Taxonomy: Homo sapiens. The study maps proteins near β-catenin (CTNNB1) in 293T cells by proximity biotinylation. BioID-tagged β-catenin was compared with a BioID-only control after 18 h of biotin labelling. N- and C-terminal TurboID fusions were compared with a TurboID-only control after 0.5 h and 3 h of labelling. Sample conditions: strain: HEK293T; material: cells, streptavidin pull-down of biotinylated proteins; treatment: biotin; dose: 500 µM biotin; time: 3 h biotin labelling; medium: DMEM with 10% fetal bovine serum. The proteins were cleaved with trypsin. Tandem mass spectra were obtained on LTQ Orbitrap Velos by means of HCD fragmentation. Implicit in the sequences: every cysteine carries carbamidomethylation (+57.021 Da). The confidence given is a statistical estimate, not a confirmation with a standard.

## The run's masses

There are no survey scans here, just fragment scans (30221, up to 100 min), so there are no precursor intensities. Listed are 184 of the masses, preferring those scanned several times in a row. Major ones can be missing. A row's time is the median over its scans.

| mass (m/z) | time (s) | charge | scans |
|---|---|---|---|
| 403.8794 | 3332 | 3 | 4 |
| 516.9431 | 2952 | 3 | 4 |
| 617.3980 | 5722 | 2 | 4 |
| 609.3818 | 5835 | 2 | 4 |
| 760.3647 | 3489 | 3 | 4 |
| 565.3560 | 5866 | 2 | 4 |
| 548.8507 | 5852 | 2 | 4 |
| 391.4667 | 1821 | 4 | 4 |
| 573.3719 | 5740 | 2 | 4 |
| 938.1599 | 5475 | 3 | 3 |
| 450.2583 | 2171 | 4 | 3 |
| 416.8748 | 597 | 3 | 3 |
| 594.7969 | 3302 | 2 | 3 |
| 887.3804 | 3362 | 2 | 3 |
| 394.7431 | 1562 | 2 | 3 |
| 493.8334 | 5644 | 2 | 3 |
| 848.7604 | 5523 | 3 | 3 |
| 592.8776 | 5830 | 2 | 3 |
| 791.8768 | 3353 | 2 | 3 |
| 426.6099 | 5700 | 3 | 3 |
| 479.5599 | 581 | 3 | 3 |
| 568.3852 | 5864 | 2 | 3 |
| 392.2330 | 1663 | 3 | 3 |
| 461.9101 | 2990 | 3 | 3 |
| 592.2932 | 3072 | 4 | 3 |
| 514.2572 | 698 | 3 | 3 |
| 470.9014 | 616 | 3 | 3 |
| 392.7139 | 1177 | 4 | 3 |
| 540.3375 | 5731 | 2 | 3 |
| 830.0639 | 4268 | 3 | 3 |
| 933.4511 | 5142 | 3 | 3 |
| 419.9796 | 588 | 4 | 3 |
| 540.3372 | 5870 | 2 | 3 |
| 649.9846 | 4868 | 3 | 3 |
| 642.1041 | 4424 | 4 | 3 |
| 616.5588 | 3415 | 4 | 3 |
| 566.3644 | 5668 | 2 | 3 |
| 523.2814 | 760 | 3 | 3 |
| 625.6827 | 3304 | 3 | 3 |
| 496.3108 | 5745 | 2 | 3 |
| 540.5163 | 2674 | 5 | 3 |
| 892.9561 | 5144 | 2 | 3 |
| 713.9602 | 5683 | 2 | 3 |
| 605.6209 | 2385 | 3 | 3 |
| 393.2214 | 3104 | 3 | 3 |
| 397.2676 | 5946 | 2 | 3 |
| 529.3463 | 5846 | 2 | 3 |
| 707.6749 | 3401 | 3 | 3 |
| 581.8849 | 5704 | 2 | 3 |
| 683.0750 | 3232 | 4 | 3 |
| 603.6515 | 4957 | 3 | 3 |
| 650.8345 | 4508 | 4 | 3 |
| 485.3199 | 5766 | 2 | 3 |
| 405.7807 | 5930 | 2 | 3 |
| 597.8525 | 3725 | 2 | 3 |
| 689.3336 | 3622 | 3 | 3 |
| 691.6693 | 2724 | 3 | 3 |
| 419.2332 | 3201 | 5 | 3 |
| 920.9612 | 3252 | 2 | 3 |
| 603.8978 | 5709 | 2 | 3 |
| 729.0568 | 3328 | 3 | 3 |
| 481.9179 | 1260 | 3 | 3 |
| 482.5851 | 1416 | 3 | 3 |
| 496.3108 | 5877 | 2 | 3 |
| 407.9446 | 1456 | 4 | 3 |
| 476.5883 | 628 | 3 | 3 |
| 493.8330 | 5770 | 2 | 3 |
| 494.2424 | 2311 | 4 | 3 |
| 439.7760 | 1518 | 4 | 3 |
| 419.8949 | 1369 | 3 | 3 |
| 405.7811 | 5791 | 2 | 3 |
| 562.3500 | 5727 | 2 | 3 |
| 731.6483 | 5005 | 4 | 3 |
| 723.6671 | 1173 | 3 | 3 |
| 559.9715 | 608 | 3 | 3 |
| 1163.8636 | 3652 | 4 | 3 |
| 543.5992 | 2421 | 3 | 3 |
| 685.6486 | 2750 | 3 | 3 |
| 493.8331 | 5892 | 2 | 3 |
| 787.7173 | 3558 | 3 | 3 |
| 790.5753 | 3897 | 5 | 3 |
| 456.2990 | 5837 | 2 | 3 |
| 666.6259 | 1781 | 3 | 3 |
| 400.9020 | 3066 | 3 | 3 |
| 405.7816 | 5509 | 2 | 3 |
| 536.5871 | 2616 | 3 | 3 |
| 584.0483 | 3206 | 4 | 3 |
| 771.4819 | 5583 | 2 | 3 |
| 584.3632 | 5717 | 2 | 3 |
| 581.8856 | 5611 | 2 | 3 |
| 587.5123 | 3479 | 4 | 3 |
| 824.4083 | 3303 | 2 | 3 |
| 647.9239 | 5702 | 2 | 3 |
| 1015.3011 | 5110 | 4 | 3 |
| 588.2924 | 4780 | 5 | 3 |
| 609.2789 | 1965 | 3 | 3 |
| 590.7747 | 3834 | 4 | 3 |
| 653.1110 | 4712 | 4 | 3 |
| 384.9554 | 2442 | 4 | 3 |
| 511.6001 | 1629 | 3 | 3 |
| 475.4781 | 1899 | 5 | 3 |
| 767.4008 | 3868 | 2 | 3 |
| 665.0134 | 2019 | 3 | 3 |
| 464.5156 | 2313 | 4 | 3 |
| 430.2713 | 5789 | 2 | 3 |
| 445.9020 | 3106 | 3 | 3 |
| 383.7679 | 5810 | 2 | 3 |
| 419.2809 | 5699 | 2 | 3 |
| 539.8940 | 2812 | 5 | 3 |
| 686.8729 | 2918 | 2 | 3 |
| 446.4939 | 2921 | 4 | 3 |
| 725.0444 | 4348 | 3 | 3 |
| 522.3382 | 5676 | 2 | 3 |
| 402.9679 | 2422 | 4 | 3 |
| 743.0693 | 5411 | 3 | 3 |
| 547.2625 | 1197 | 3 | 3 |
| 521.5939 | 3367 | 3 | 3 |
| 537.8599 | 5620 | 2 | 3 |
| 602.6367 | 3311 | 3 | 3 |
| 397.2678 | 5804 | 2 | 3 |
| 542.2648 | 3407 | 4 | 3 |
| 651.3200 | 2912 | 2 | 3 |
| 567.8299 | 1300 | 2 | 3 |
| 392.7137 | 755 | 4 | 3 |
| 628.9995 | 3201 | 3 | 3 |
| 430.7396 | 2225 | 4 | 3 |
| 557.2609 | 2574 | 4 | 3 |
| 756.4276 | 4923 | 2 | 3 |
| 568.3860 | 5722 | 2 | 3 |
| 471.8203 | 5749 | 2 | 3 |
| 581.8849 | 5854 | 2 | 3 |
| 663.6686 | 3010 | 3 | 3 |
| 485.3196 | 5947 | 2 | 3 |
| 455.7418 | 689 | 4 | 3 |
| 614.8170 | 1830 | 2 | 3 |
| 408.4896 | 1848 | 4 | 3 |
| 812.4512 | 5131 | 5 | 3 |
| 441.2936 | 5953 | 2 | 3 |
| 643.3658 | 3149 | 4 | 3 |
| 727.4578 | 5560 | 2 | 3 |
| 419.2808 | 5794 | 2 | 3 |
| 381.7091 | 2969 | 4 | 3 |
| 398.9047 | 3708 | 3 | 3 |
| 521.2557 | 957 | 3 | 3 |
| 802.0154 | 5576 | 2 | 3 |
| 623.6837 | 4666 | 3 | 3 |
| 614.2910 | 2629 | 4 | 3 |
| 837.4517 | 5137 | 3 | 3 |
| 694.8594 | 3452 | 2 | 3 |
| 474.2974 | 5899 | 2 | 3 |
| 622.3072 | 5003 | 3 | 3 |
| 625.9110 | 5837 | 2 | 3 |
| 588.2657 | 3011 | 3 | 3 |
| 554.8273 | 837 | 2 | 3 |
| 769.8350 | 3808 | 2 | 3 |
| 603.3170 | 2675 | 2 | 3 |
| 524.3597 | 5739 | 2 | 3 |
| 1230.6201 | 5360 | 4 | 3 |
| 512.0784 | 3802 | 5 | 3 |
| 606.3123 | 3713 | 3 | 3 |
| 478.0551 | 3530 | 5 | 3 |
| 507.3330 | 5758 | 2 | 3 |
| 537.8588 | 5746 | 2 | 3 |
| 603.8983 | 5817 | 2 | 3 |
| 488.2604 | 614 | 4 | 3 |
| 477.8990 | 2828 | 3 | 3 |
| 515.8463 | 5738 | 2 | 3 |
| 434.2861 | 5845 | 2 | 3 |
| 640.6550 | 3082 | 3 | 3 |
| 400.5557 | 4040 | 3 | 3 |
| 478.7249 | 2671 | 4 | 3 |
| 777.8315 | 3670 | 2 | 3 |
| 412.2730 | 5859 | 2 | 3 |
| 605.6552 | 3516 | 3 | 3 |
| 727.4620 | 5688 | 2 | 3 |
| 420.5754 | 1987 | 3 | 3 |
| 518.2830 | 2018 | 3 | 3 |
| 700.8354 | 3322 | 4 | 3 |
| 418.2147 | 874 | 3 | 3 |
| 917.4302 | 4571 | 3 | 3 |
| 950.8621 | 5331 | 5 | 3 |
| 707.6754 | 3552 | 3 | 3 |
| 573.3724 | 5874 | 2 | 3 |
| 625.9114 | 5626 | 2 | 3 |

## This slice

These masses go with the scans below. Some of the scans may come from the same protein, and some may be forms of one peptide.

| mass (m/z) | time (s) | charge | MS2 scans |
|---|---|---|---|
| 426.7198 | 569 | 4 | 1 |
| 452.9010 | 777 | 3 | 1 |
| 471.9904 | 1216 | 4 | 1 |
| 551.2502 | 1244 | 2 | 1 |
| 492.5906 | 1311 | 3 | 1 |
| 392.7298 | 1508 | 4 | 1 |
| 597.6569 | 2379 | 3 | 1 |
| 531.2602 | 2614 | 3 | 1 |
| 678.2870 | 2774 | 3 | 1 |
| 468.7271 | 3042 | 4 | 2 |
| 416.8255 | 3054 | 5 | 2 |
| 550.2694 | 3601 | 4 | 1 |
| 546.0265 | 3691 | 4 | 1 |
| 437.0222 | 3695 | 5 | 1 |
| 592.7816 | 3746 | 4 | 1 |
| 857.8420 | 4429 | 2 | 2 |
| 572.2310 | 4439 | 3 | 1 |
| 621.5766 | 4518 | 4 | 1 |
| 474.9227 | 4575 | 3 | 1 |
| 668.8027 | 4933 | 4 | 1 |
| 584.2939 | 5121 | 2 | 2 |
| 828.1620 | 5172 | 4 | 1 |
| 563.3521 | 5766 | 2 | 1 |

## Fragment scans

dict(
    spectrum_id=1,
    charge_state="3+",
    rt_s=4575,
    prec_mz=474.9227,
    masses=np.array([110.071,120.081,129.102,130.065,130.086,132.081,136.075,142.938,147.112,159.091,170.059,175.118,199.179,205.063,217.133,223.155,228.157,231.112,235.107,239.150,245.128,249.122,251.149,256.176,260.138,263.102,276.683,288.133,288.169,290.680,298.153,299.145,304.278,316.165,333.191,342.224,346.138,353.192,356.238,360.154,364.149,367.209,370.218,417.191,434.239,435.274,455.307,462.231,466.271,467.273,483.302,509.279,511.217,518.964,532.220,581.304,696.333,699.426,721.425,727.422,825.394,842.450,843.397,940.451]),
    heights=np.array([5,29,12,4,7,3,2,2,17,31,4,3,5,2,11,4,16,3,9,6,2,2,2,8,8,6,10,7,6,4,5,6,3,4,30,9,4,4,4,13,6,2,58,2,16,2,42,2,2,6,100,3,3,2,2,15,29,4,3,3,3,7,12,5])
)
Top hit: VRNLPFDFTWK [0.99]
Assigned peaks: b2-NH3^2 at 120.081, y1-H2O at 129.102, y1-NH3 at 130.086, y1 at 147.112, W immonium at 159.091, internal PF-CO at 217.133, internal FT-H2O at 231.112, internal FD-CO at 235.107, b2-NH3 at 239.150, internal PF at 245.128, internal FT at 249.122, b2 at 256.176, internal TW-CO at 260.138, internal FD at 263.102, internal TW at 288.133, b5^2 at 290.680, y2-NH3 at 316.165, y2 at 333.191, a3 at 342.224, internal DFT-H2O at 346.138, b3-NH3 at 353.192, internal PFD at 360.154, internal DFT at 364.149, b3 at 370.218, y3 at 434.239, a4 at 455.307, b4-NH3 at 466.271, b4 at 483.302, internal FDFT at 511.217, y4 at 581.304, y5 at 696.333, a6 at 699.426, b6 at 727.422, y6-H2O at 825.394, b7 at 842.450, y6 at 843.397, y7 at 940.451

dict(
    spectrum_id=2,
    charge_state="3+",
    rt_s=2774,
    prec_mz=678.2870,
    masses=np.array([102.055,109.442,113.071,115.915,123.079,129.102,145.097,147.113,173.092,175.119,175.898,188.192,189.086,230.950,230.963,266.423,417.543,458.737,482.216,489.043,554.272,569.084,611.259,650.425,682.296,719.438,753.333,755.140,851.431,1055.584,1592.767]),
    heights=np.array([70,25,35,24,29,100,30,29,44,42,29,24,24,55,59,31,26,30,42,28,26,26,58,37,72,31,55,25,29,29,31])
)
Top hit: ATGTSSGANSEESTAAEFCR [0.90]
Assigned peaks: E immonium at 102.055, a2 at 145.097, b2 at 173.092, y1 at 175.119, y3 at 482.216, y4 at 611.259, y5 at 682.296, y6 at 753.333

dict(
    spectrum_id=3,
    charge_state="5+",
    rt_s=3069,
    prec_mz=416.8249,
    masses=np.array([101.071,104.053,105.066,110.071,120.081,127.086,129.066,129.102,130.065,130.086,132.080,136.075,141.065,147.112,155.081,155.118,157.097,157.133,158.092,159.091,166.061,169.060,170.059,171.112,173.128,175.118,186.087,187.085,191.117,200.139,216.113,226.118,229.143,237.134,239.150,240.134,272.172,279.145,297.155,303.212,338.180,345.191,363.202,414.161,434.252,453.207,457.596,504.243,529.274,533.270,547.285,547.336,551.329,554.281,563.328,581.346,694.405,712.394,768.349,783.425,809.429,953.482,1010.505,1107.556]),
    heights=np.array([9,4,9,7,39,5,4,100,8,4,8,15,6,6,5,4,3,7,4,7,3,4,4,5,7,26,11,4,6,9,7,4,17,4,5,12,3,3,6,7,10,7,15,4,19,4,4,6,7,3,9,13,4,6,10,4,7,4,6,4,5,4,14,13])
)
Top hit: AKYPSLGQKPGGSDFLMKR [0.99]
Assigned peaks: Q immonium at 101.071, M immonium at 104.053, F immonium at 120.081, Y immonium at 136.075, y1-NH3 at 158.092, y1 at 175.118, b2 at 200.139, y2 at 303.212, b3-H2O at 345.191, b3 at 363.202, internal PGGSD at 414.161, y3 at 434.252, b5-H2O at 529.274, b5 at 547.285, y4 at 547.336, y10^2 at 554.281, y5 at 694.405, y6 at 809.429, y8 at 953.482, y9 at 1010.505, y10 at 1107.556

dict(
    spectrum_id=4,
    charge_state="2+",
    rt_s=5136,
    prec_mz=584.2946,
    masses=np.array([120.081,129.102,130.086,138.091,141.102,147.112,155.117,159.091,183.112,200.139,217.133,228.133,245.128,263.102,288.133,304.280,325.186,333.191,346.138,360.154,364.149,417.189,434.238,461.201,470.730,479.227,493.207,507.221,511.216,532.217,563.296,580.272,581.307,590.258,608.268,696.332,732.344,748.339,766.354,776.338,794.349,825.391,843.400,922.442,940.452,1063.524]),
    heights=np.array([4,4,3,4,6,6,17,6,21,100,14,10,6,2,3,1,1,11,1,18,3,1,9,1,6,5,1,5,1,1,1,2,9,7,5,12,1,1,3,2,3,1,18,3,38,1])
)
Compared with scan 1, the neutral mass is about 255.17 Da lighter. The peaks in common include scan 1's y1, y2, y3, y4, y5, y6 and y7. Shifted by that mass: that scan's b4 to 228.133 (b2 here).
Top hit: NLPFDFTWK [0.99]
Assigned peaks: F immonium at 120.081, y1-H2O at 129.102, y1-NH3 at 130.086, y1 at 147.112, W immonium at 159.091, a2 at 200.139, internal PF-CO at 217.133, b2 at 228.133, internal PF at 245.128, internal FD at 263.102, internal TW at 288.133, b3 at 325.186, y2 at 333.191, internal DFT-H2O at 346.138, internal PFD at 360.154, internal DFT at 364.149, y3 at 434.238, y7^2 at 470.730, internal PFDF at 507.221, internal FDFT at 511.216, y4-H2O at 563.296, y4 at 581.307, internal PFDFT at 608.268, y5 at 696.332, internal PFDFTW at 794.349, y6-H2O at 825.391, y6 at 843.400, y7-H2O at 922.442, y7 at 940.452

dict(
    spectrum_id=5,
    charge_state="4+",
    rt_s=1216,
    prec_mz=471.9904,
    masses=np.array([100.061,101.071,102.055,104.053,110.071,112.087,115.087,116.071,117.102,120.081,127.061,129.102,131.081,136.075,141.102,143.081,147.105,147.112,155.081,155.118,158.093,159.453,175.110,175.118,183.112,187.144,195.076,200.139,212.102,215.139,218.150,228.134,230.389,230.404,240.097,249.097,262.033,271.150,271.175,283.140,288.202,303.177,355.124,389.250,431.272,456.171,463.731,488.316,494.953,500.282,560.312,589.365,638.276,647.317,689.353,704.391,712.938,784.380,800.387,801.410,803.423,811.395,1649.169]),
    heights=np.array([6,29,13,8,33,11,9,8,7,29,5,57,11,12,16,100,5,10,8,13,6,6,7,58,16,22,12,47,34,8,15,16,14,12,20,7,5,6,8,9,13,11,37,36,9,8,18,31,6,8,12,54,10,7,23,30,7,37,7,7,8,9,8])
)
Top hit: NIVQHTTDSSLEEKQR [0.90]
Assigned peaks: Q immonium at 101.071, E immonium at 102.055, H immonium at 110.071, R-NH3 immonium at 112.087, y1-NH3 at 158.093, y1 at 175.118, a2 at 200.139, b2 at 228.134, y2 at 303.177, y3 at 431.272, y4 at 560.312, y11^2 at 647.317, y5 at 689.353

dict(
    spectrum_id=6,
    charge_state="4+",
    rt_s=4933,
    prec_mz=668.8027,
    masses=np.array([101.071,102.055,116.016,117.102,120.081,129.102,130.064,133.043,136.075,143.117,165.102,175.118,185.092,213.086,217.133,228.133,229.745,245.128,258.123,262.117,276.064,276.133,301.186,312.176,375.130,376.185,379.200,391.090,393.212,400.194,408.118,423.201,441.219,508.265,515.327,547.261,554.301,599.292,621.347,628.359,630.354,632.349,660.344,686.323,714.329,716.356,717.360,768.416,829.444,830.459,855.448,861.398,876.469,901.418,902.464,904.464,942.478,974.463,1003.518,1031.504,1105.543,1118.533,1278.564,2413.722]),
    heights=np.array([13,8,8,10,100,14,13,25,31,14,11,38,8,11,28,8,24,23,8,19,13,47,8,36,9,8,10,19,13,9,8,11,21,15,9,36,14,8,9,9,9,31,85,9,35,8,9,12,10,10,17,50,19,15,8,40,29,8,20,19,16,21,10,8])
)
Top hit: QRDFLPFVCDDCSGIFCLEHR isolated at M+1 [0.99]
Assigned peaks: a1 at 101.071, E immonium at 102.055, F immonium at 120.081, C(cam) immonium at 133.043, y1 at 175.118, internal PF-CO at 217.133, internal PF at 245.128, internal CD at 276.064, y2 at 312.176, internal VCD at 375.130, internal DFL at 376.185, b6^2 at 379.200, internal CDD at 391.090, b3 at 400.194, y3 at 441.219, b4 at 547.261, y4 at 554.301, a5 at 632.349, b5 at 660.344, y5 at 714.329, y6 at 861.398, a7 at 876.469, b7 at 904.464, b8 at 1003.518, y8 at 1031.504, y9 at 1118.533, y10 at 1278.564

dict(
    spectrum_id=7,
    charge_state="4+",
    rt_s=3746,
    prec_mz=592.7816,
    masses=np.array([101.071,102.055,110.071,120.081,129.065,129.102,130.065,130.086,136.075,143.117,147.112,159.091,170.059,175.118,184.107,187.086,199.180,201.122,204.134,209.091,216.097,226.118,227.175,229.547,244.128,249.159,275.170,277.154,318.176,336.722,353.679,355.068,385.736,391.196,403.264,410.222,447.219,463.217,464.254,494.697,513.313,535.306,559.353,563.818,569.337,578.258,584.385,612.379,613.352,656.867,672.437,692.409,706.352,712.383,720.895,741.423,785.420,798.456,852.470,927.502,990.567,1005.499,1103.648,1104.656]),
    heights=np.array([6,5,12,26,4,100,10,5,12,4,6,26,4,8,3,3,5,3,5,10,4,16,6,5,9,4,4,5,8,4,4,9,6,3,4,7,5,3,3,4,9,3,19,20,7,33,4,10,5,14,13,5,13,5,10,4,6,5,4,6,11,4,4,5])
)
Top hit: DKFNECGHVLYADIKMENGK [0.99]
Assigned peaks: E immonium at 102.055, H immonium at 110.071, F immonium at 120.081, y1-H2O at 129.102, y1-NH3 at 130.086, Y immonium at 136.075, y1 at 147.112, y2 at 204.134, b2-H2O at 226.118, b2 at 244.128, y3 at 318.176, y6^2 at 353.679, b3 at 391.196, y7^2 at 410.222, y4 at 447.219, internal LYAD at 463.217, b8^2 at 494.697, y5 at 578.258, y6 at 706.352, y9 at 1005.499

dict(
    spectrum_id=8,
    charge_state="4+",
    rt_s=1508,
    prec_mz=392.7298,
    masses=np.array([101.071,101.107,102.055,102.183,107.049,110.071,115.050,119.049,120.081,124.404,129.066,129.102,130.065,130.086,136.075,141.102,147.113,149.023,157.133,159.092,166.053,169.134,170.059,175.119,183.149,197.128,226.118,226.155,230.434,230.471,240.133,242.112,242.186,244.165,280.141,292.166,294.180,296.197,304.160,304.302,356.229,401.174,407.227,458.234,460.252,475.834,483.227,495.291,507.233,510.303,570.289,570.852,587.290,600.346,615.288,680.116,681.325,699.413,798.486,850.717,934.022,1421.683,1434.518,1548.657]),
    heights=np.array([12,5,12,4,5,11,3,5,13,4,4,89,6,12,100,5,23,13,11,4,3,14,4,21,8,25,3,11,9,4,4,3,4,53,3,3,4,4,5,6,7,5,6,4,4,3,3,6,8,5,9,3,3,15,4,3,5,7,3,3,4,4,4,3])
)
Top hit: KVQPGYPVVPAEKR [0.90]
Assigned peaks: Q immonium at 101.071, a1 at 101.107, E immonium at 102.055, Y immonium at 136.075, y1 at 175.119, y5-NH3^2 at 292.166, internal PVV at 296.197, b3 at 356.229, b5 at 510.303, y5 at 600.346, y6 at 699.413, y7 at 798.486

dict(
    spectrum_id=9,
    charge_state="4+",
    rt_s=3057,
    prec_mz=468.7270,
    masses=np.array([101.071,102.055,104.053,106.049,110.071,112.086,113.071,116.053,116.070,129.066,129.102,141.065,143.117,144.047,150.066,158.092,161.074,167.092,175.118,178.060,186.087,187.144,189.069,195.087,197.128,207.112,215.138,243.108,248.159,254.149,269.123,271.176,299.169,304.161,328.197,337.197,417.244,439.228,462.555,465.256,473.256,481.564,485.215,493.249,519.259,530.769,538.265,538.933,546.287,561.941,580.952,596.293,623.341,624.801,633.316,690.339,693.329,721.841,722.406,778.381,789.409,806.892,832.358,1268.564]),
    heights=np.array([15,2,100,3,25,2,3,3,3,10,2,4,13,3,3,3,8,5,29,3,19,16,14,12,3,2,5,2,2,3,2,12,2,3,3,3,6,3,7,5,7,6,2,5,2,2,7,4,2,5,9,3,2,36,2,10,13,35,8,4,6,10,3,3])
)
Top hit: MGAGLGHGMDRVGSEIER [0.99]
Assigned peaks: internal GA-CO at 101.071, E immonium at 102.055, M immonium at 104.053, H immonium at 110.071, R-NH3 immonium at 112.086, internal GA at 129.066, y1-NH3 at 158.092, a2 at 161.074, internal GH-CO at 167.092, y1 at 175.118, internal GAG at 186.087, b2 at 189.069, internal GH at 195.087, internal GAGL at 299.169, y2 at 304.161, y3 at 417.244, y12^3 at 462.555, y8^2 at 473.256, y13^3 at 481.564, y14^3 at 519.259, y9^2 at 530.769, y15^3 at 538.265, y4 at 546.287, y16^3 at 561.941, y17^3 at 580.952, y10^2 at 596.293, y11^2 at 624.801, y5 at 633.316, y6 at 690.339, y12^2 at 693.329, y13^2 at 721.841, y14^2 at 778.381, y7 at 789.409, y15^2 at 806.892

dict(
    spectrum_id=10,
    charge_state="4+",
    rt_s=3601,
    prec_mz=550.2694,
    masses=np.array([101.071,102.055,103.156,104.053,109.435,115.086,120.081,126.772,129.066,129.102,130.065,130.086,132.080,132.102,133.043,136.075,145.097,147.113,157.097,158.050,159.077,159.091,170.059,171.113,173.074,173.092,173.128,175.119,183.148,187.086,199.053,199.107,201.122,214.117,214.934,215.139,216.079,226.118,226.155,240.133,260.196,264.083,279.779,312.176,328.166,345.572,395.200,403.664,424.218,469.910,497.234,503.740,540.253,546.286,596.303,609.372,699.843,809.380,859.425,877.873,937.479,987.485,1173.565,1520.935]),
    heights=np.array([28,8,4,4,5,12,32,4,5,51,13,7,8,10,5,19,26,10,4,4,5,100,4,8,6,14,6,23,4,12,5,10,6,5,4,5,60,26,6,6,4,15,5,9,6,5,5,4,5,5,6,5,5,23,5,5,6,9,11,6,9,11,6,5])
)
Top hit: TAEGVGVWPQWQGQQPHHR [0.90]
Assigned peaks: Q immonium at 101.071, E immonium at 102.055, a2 at 145.097, W immonium at 159.091, b2 at 173.092, y1 at 175.119, internal GVG at 214.117, y2 at 312.176, b6-H2O at 497.234, internal PQWQ at 540.253, y4 at 546.286, b7-H2O at 596.303, y11^2 at 699.843, y7 at 859.425, y8 at 987.485, y9 at 1173.565

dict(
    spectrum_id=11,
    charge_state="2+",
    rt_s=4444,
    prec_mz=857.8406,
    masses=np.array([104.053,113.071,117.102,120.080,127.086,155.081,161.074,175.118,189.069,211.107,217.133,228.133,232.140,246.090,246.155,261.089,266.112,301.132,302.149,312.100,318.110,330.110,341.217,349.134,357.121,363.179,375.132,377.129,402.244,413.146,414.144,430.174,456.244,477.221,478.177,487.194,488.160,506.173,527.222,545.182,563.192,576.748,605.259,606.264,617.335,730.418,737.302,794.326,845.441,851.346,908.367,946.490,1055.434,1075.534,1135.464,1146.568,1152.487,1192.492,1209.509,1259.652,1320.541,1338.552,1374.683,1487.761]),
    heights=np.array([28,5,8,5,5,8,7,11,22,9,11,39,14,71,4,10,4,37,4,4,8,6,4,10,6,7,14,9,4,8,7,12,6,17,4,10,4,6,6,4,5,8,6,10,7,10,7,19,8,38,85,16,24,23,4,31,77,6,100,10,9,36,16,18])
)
Top hit: MGGMEGPFGGGMENMGR [0.99]
Assigned peaks: M immonium at 104.053, F immonium at 120.080, internal GP-CO at 127.086, internal GP at 155.081, a2 at 161.074, y1 at 175.118, b2 at 189.069, y2 at 232.140, b3 at 246.090, internal ME at 261.089, internal GPF at 302.149, internal GME at 318.110, a4 at 349.134, internal MEN-H2O at 357.121, y3 at 363.179, internal MEN at 375.132, b4 at 377.129, y4 at 477.221, a5 at 478.177, b5-H2O at 488.160, b5 at 506.173, b6-H2O at 545.182, b6 at 563.192, y11^2 at 576.748, y12^2 at 605.259, y5 at 606.264, y6 at 737.302, y7 at 794.326, y8 at 851.346, y9 at 908.367, y10 at 1055.434, y11-NH3 at 1135.464, y11 at 1152.487, y12-NH3 at 1192.492, y12 at 1209.509, y13-H2O at 1320.541, y13 at 1338.552
Looks chimeric with: VQLDLAETDLSQGVAR [z=2] - b2 at 228.133, y2 at 246.155, b3 at 341.217, y4 at 402.244, b4 at 456.244, y6 at 617.335, y7 at 730.418, y8 at 845.441, y9 at 946.490, y10 at 1075.534, y11 at 1146.568, y12 at 1259.652, y13 at 1374.683, y14 at 1487.761

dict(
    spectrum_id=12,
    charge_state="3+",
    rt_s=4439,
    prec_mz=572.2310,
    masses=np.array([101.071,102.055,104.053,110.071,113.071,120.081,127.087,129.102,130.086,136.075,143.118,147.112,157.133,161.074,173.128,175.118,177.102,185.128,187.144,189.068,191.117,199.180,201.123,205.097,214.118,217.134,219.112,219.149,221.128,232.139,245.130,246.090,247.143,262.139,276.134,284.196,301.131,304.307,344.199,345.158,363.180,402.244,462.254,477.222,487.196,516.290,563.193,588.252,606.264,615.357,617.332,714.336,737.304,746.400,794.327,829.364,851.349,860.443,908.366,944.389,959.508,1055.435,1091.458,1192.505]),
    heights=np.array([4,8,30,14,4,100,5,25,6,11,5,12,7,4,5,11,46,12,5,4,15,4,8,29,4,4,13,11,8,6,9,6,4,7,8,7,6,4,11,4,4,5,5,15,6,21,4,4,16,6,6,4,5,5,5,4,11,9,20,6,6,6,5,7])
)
The same neutral mass as scan 11, in a different charge state and at about the same time. Shared peaks include scan 11's y3, y4, y5, y6, y7, y8, y9 and y10.
Top hit: MGGMEGPFGGGMENMGR [0.99]
Assigned peaks: E immonium at 102.055, M immonium at 104.053, F immonium at 120.081, a2 at 161.074, y1 at 175.118, b2 at 189.068, y2 at 232.139, b3 at 246.090, y3 at 363.180, y4 at 477.222, b6 at 563.193, y5-H2O at 588.252, y5 at 606.264, y6 at 737.304, y7 at 794.327, y8 at 851.349, y9 at 908.366, y10 at 1055.435

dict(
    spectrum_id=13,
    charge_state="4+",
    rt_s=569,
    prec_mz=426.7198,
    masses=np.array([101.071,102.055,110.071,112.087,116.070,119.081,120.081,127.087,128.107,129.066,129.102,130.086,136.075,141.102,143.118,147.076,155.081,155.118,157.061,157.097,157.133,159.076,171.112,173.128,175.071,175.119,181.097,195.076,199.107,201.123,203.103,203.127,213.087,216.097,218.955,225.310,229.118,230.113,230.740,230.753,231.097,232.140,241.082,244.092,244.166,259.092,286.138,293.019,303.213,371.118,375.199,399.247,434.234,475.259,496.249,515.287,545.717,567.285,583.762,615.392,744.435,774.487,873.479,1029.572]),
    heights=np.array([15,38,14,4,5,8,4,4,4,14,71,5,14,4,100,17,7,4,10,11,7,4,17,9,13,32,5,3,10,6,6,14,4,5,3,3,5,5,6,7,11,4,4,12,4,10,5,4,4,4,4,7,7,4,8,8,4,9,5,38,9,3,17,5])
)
Top hit: GISSSNEGVEEPSKKR [0.90]
Assigned peaks: E immonium at 102.055, R-NH3 immonium at 112.087, a2 at 143.118, b2 at 171.112, y1 at 175.119, internal EGV at 286.138, y2 at 303.213, y9^2 at 515.287, y5 at 615.392, y6 at 744.435, y7 at 873.479, y9 at 1029.572

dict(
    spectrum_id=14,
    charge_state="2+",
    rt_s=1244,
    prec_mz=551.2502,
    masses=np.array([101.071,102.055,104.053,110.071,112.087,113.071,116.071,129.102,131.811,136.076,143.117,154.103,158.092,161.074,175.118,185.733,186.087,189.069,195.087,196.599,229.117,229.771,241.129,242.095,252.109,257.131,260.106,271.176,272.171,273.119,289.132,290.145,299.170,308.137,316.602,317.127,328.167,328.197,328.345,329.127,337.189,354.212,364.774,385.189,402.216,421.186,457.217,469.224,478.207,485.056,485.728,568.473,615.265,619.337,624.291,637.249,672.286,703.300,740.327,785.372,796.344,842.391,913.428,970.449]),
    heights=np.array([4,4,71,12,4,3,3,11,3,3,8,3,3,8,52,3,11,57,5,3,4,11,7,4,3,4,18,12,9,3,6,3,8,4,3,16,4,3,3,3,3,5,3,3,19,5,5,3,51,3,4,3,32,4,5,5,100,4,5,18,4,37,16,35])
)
Against scan 9, this peptide measures about 770.39 Da lighter. The peaks in common include scan 9's b2 and y1. Shifted by that mass, divided by the ion's charge: scan 9's y12^2 to 308.137 (y5^2 here).
Top hit: MGAGLGHGMDR [0.99]
Assigned peaks: M immonium at 104.053, H immonium at 110.071, R-NH3 immonium at 112.087, y1-NH3 at 158.092, a2 at 161.074, y1 at 175.118, internal GAG at 186.087, b2 at 189.069, internal GH at 195.087, b3-H2O at 242.095, internal GHG at 252.109, b3 at 260.106, y2-NH3 at 273.119, a4 at 289.132, y2 at 290.145, internal GAGL at 299.170, y5^2 at 308.137, b4 at 317.127, y3 at 421.186, y9^2 at 457.217, b6-H2O at 469.224, y4 at 478.207, y10^2 at 485.728, y5 at 615.265, b7 at 624.291, y6 at 672.286, y7 at 785.372, y8 at 842.391, y9 at 913.428, y10 at 970.449

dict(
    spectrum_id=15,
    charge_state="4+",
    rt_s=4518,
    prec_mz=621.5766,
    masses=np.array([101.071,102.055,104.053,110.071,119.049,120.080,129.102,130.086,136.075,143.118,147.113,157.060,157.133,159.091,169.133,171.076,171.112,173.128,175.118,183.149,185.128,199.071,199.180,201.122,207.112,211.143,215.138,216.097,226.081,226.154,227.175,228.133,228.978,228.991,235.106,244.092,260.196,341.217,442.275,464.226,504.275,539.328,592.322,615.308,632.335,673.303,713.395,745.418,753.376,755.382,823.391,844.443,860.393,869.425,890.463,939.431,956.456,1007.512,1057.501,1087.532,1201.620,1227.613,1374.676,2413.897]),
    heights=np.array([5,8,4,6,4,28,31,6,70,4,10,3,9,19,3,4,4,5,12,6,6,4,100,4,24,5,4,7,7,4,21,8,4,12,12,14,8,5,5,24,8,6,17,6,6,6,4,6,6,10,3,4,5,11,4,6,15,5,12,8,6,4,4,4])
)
Top hit: LINEWSRPIFGLTSNYKGMTR [0.99]
Assigned peaks: E immonium at 102.055, M immonium at 104.053, F immonium at 120.080, Y immonium at 136.075, internal GL-CO at 143.118, W immonium at 159.091, internal GL at 171.112, y1 at 175.118, internal PI-CO at 183.149, a2 at 199.180, internal PI at 211.143, internal LT at 215.138, internal NE-CO at 216.097, internal NE-H2O at 226.081, b2 at 227.175, internal IN at 228.133, internal NE at 244.092, b3 at 341.217, y4 at 464.226, y5 at 592.322, y6 at 755.382, y7 at 869.425, y8-NH3 at 939.431, y8 at 956.456, y17^2 at 1007.512, y9 at 1057.501, y11 at 1227.613, y12 at 1374.676

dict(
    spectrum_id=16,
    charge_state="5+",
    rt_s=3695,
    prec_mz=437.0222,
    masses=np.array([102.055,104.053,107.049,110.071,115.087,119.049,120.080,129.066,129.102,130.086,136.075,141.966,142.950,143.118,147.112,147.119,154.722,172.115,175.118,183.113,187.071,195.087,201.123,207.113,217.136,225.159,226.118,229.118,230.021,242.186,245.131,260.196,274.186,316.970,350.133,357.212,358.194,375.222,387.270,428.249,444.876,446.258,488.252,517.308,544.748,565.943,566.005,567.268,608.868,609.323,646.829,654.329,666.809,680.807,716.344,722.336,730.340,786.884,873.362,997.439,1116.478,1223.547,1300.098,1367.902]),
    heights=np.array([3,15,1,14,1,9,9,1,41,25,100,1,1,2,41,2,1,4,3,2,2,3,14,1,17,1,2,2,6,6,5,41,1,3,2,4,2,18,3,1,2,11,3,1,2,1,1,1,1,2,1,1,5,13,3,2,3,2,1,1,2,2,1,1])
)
Top hit: MLKDKFNECGHVLYADIK [0.99]
Assigned peaks: E immonium at 102.055, M immonium at 104.053, H immonium at 110.071, F immonium at 120.080, y1-H2O at 129.102, y1-NH3 at 130.086, Y immonium at 136.075, y1 at 147.112, internal AD at 187.071, internal GH at 195.087, internal DI-CO at 201.123, a2 at 217.136, internal DI at 229.118, y2-H2O at 242.186, b2 at 245.131, y2 at 260.196, internal YAD at 350.133, y3-H2O at 357.212, y3-NH3 at 358.194, y3 at 375.222, y4-H2O at 428.249, y4 at 446.258, b4 at 488.252, y5 at 609.323, b11^2 at 680.807, b12^2 at 730.340, b13^2 at 786.884, b10 at 1223.547

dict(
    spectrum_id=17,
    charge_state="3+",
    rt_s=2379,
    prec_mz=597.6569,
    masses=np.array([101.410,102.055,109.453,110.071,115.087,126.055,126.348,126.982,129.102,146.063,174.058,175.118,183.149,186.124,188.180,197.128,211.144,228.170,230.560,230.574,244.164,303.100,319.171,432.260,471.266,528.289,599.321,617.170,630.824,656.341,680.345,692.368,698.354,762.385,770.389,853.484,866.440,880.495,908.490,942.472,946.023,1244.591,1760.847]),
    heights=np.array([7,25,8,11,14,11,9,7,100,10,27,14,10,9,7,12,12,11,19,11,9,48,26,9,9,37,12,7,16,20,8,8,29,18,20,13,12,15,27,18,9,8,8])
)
Top hit: TARPGGGTPLLNGAGPGAAR [0.90]
Assigned peaks: y1 at 175.118, y5 at 471.266, y6 at 528.289, y7 at 599.321, y8 at 656.341, b8-H2O at 680.345, b8 at 698.354, y9 at 770.389, y10-NH3 at 866.440, a10 at 880.495, b10 at 908.490

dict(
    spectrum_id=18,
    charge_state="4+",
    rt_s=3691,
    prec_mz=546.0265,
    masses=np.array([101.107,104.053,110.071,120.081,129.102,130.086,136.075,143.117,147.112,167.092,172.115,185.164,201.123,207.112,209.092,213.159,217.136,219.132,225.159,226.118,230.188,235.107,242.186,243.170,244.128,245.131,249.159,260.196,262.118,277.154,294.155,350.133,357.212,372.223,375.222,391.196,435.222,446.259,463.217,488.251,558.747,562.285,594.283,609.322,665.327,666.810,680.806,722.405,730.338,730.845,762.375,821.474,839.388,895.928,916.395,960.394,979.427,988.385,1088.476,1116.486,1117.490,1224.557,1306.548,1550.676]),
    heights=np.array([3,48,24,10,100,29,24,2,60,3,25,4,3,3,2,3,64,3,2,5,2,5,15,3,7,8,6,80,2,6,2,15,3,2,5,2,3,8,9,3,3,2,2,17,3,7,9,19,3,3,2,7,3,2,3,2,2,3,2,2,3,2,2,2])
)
Same neutral mass as scan 16, at another charge and at about the same time. Recurring here: scan 16's b4, b11^2, b12^2, y1, y2, y3, y4 and y5.
Top hit: MLKDKFNECGHVLYADIK [0.99]
Assigned peaks: K immonium at 101.107, M immonium at 104.053, H immonium at 110.071, F immonium at 120.081, y1-H2O at 129.102, y1-NH3 at 130.086, Y immonium at 136.075, y1 at 147.112, internal VL-CO at 185.164, internal YA-CO at 207.112, internal VL at 213.159, a2 at 217.136, internal YA at 235.107, y2-H2O at 242.186, y2-NH3 at 243.170, internal KD at 244.128, b2 at 245.131, internal LY-CO at 249.159, y2 at 260.196, internal FN at 262.118, internal LY at 277.154, internal GHV at 294.155, internal YAD at 350.133, y3-H2O at 357.212, internal KDK at 372.223, y3 at 375.222, internal DKF at 391.196, y4 at 446.259, internal LYAD at 463.217, b4 at 488.251, y5 at 609.322, b11^2 at 680.806, y6 at 722.405, b12^2 at 730.338, b12^2 M+1 at 730.845, y7 at 821.474, y15-H2O^2 at 895.928

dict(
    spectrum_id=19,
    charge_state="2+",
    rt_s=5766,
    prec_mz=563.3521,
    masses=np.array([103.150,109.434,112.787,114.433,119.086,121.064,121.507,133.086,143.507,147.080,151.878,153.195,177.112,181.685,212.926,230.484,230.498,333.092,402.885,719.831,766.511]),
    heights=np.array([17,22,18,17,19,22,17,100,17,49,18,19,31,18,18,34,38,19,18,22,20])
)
Top hit: none found

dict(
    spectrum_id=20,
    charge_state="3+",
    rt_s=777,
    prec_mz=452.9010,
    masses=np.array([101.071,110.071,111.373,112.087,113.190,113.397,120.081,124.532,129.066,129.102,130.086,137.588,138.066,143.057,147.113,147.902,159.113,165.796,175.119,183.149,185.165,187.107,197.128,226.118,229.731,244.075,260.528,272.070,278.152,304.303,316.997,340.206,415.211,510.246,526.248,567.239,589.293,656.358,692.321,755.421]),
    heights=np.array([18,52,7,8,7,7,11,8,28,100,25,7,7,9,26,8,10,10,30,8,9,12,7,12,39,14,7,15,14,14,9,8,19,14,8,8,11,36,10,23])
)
Top hit: QCANKVLQHMK [0.99]
Assigned peaks: a1 at 101.071, H immonium at 110.071, y1-H2O at 129.102, y1-NH3 at 130.086, y1 at 147.113, b2-NH3 at 272.070, y2 at 278.152, y3 at 415.211, internal LQHM at 510.246, y4-NH3 at 526.248, y5 at 656.358, y6 at 755.421

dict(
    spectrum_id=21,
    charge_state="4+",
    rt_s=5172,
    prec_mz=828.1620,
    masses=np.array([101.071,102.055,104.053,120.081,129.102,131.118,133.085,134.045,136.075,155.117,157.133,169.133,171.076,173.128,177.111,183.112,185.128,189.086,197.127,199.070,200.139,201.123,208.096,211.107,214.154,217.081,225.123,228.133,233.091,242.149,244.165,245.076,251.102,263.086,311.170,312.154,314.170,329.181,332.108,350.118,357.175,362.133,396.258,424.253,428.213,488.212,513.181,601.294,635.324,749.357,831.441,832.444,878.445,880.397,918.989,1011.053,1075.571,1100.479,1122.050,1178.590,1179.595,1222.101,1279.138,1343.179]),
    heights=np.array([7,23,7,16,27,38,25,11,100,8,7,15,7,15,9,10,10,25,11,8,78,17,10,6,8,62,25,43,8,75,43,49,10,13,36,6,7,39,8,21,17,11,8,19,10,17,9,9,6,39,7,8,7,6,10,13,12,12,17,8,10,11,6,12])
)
Top hit: IQSLPDLSRLPNVTGSHMHLPFAGDIYSED [0.60] / another sequence or form [0.40]
Assigned peaks: Q immonium at 101.071, E immonium at 102.055, M immonium at 104.053, F immonium at 120.081, y1 at 134.045, Y immonium at 136.075, a2 at 214.154, b2-NH3 at 225.123, b2 at 242.149, y2-H2O at 245.076, y2 at 263.086, b3-H2O at 311.170, b3-NH3 at 312.154, b3 at 329.181, y3-H2O at 332.108, y3 at 350.118, internal AGDI at 357.175, b4-H2O at 424.253, internal PFAGD at 488.212, y4 at 513.181, internal PFAGDI at 601.294, b16-NH3^2 at 831.441

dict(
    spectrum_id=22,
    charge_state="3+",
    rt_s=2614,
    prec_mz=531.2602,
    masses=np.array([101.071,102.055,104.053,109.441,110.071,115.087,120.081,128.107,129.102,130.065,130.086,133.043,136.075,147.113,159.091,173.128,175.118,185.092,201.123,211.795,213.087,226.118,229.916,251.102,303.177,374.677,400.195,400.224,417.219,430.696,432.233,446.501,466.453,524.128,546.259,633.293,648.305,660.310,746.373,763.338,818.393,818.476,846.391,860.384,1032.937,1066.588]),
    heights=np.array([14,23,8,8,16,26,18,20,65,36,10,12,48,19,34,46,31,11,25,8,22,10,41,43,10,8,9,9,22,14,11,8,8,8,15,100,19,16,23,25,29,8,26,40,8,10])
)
Top hit: AAMRETWLSENQR [0.99]
Assigned peaks: Q immonium at 101.071, E immonium at 102.055, M immonium at 104.053, a2 at 115.087, W immonium at 159.091, y1 at 175.118, y2 at 303.177, y3-NH3 at 400.195, y3 at 417.219, y4 at 546.259, y5 at 633.293, b6 at 660.310, y6 at 746.373, a7 at 818.393, b7 at 846.391
Looks chimeric with: VTPDTDWAR [z=2] - b2 at 201.123, y3 at 432.233, y5 at 648.305, y6 at 763.338, y7 at 860.384

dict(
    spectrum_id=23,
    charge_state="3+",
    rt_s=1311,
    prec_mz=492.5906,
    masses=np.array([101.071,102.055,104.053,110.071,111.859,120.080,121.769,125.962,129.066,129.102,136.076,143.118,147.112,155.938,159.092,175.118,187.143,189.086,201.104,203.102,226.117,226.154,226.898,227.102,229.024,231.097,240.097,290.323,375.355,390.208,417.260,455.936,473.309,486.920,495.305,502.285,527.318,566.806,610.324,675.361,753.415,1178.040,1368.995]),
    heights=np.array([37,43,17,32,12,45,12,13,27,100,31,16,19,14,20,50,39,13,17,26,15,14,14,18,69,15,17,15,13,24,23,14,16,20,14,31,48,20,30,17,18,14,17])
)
Top hit: QQSESGRLSLGASR [0.90]
Assigned peaks: a1 at 101.071, E immonium at 102.055, y1 at 175.118, b2-NH3 at 240.097, y4 at 390.208, y10^2 at 502.285, y11^2 at 566.806, y12^2 at 610.324

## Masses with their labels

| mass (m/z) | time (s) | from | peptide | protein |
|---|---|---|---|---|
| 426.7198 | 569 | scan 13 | GISSSNEGVEEPSKKR | CDKN2AIP |
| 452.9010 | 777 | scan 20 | QCANKVLQHMK | LRRC59 |
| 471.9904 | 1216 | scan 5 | NIVQHTTDSSLEEKQR | ESF1 |
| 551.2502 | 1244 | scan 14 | MGAGLGHGMDR | HNRNPM |
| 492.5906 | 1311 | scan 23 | QQSESGRLSLGASR | MAP3K7 |
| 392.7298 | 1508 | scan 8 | KVQPGYPVVPAEKR | AKAP1 |
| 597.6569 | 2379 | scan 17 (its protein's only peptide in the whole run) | TARPGGGTPLLNGAGPGAAR | CLCN7 (rests on one peptide) |
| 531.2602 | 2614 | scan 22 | AAMRETWLSENQR | SPTBN1 (or a close relative) |
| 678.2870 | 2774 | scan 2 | ATGTSSGANSEESTAAEFCR | STIM1 |
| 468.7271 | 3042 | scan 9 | MGAGLGHGMDRVGSEIER | HNRNPM |
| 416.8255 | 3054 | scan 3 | AKYPSLGQKPGGSDFLMKR | ENSA |
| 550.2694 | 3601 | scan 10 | TAEGVGVWPQWQGQQPHHR | ARNT |
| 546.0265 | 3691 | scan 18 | MLKDKFNECGHVLYADIK | HNRNPM |
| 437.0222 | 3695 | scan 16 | MLKDKFNECGHVLYADIK | HNRNPM |
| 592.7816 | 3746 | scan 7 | DKFNECGHVLYADIKMENGK | HNRNPM |
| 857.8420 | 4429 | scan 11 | MGGMEGPFGGGMENMGR | HNRNPM |
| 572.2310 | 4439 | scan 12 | MGGMEGPFGGGMENMGR | HNRNPM |
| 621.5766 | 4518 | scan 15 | LINEWSRPIFGLTSNYKGMTR | IWS1 |
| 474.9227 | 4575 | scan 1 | VRNLPFDFTWK | HNRNPM |
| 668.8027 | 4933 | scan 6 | QRDFLPFVCDDCSGIFCLEHR isolated at M+1 | ZFAND1 |
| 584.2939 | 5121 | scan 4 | NLPFDFTWK | HNRNPM |
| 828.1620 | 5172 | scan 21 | IQSLPDLSRLPNVTGSHMHLPFAGDIYSED (uncertain) | RPRD1A, if the peptide is right |
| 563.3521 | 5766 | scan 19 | not assigned | - |

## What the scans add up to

- Scans 1, 4, 7, 9, 11, 12, 14, 16 and 18: 7 peptides of Heterogeneous nuclear ribonucleoprotein M (HNRNPM, P52272). These scans cover residues 346-362, 419-436 and 657-690 of its 730 residues.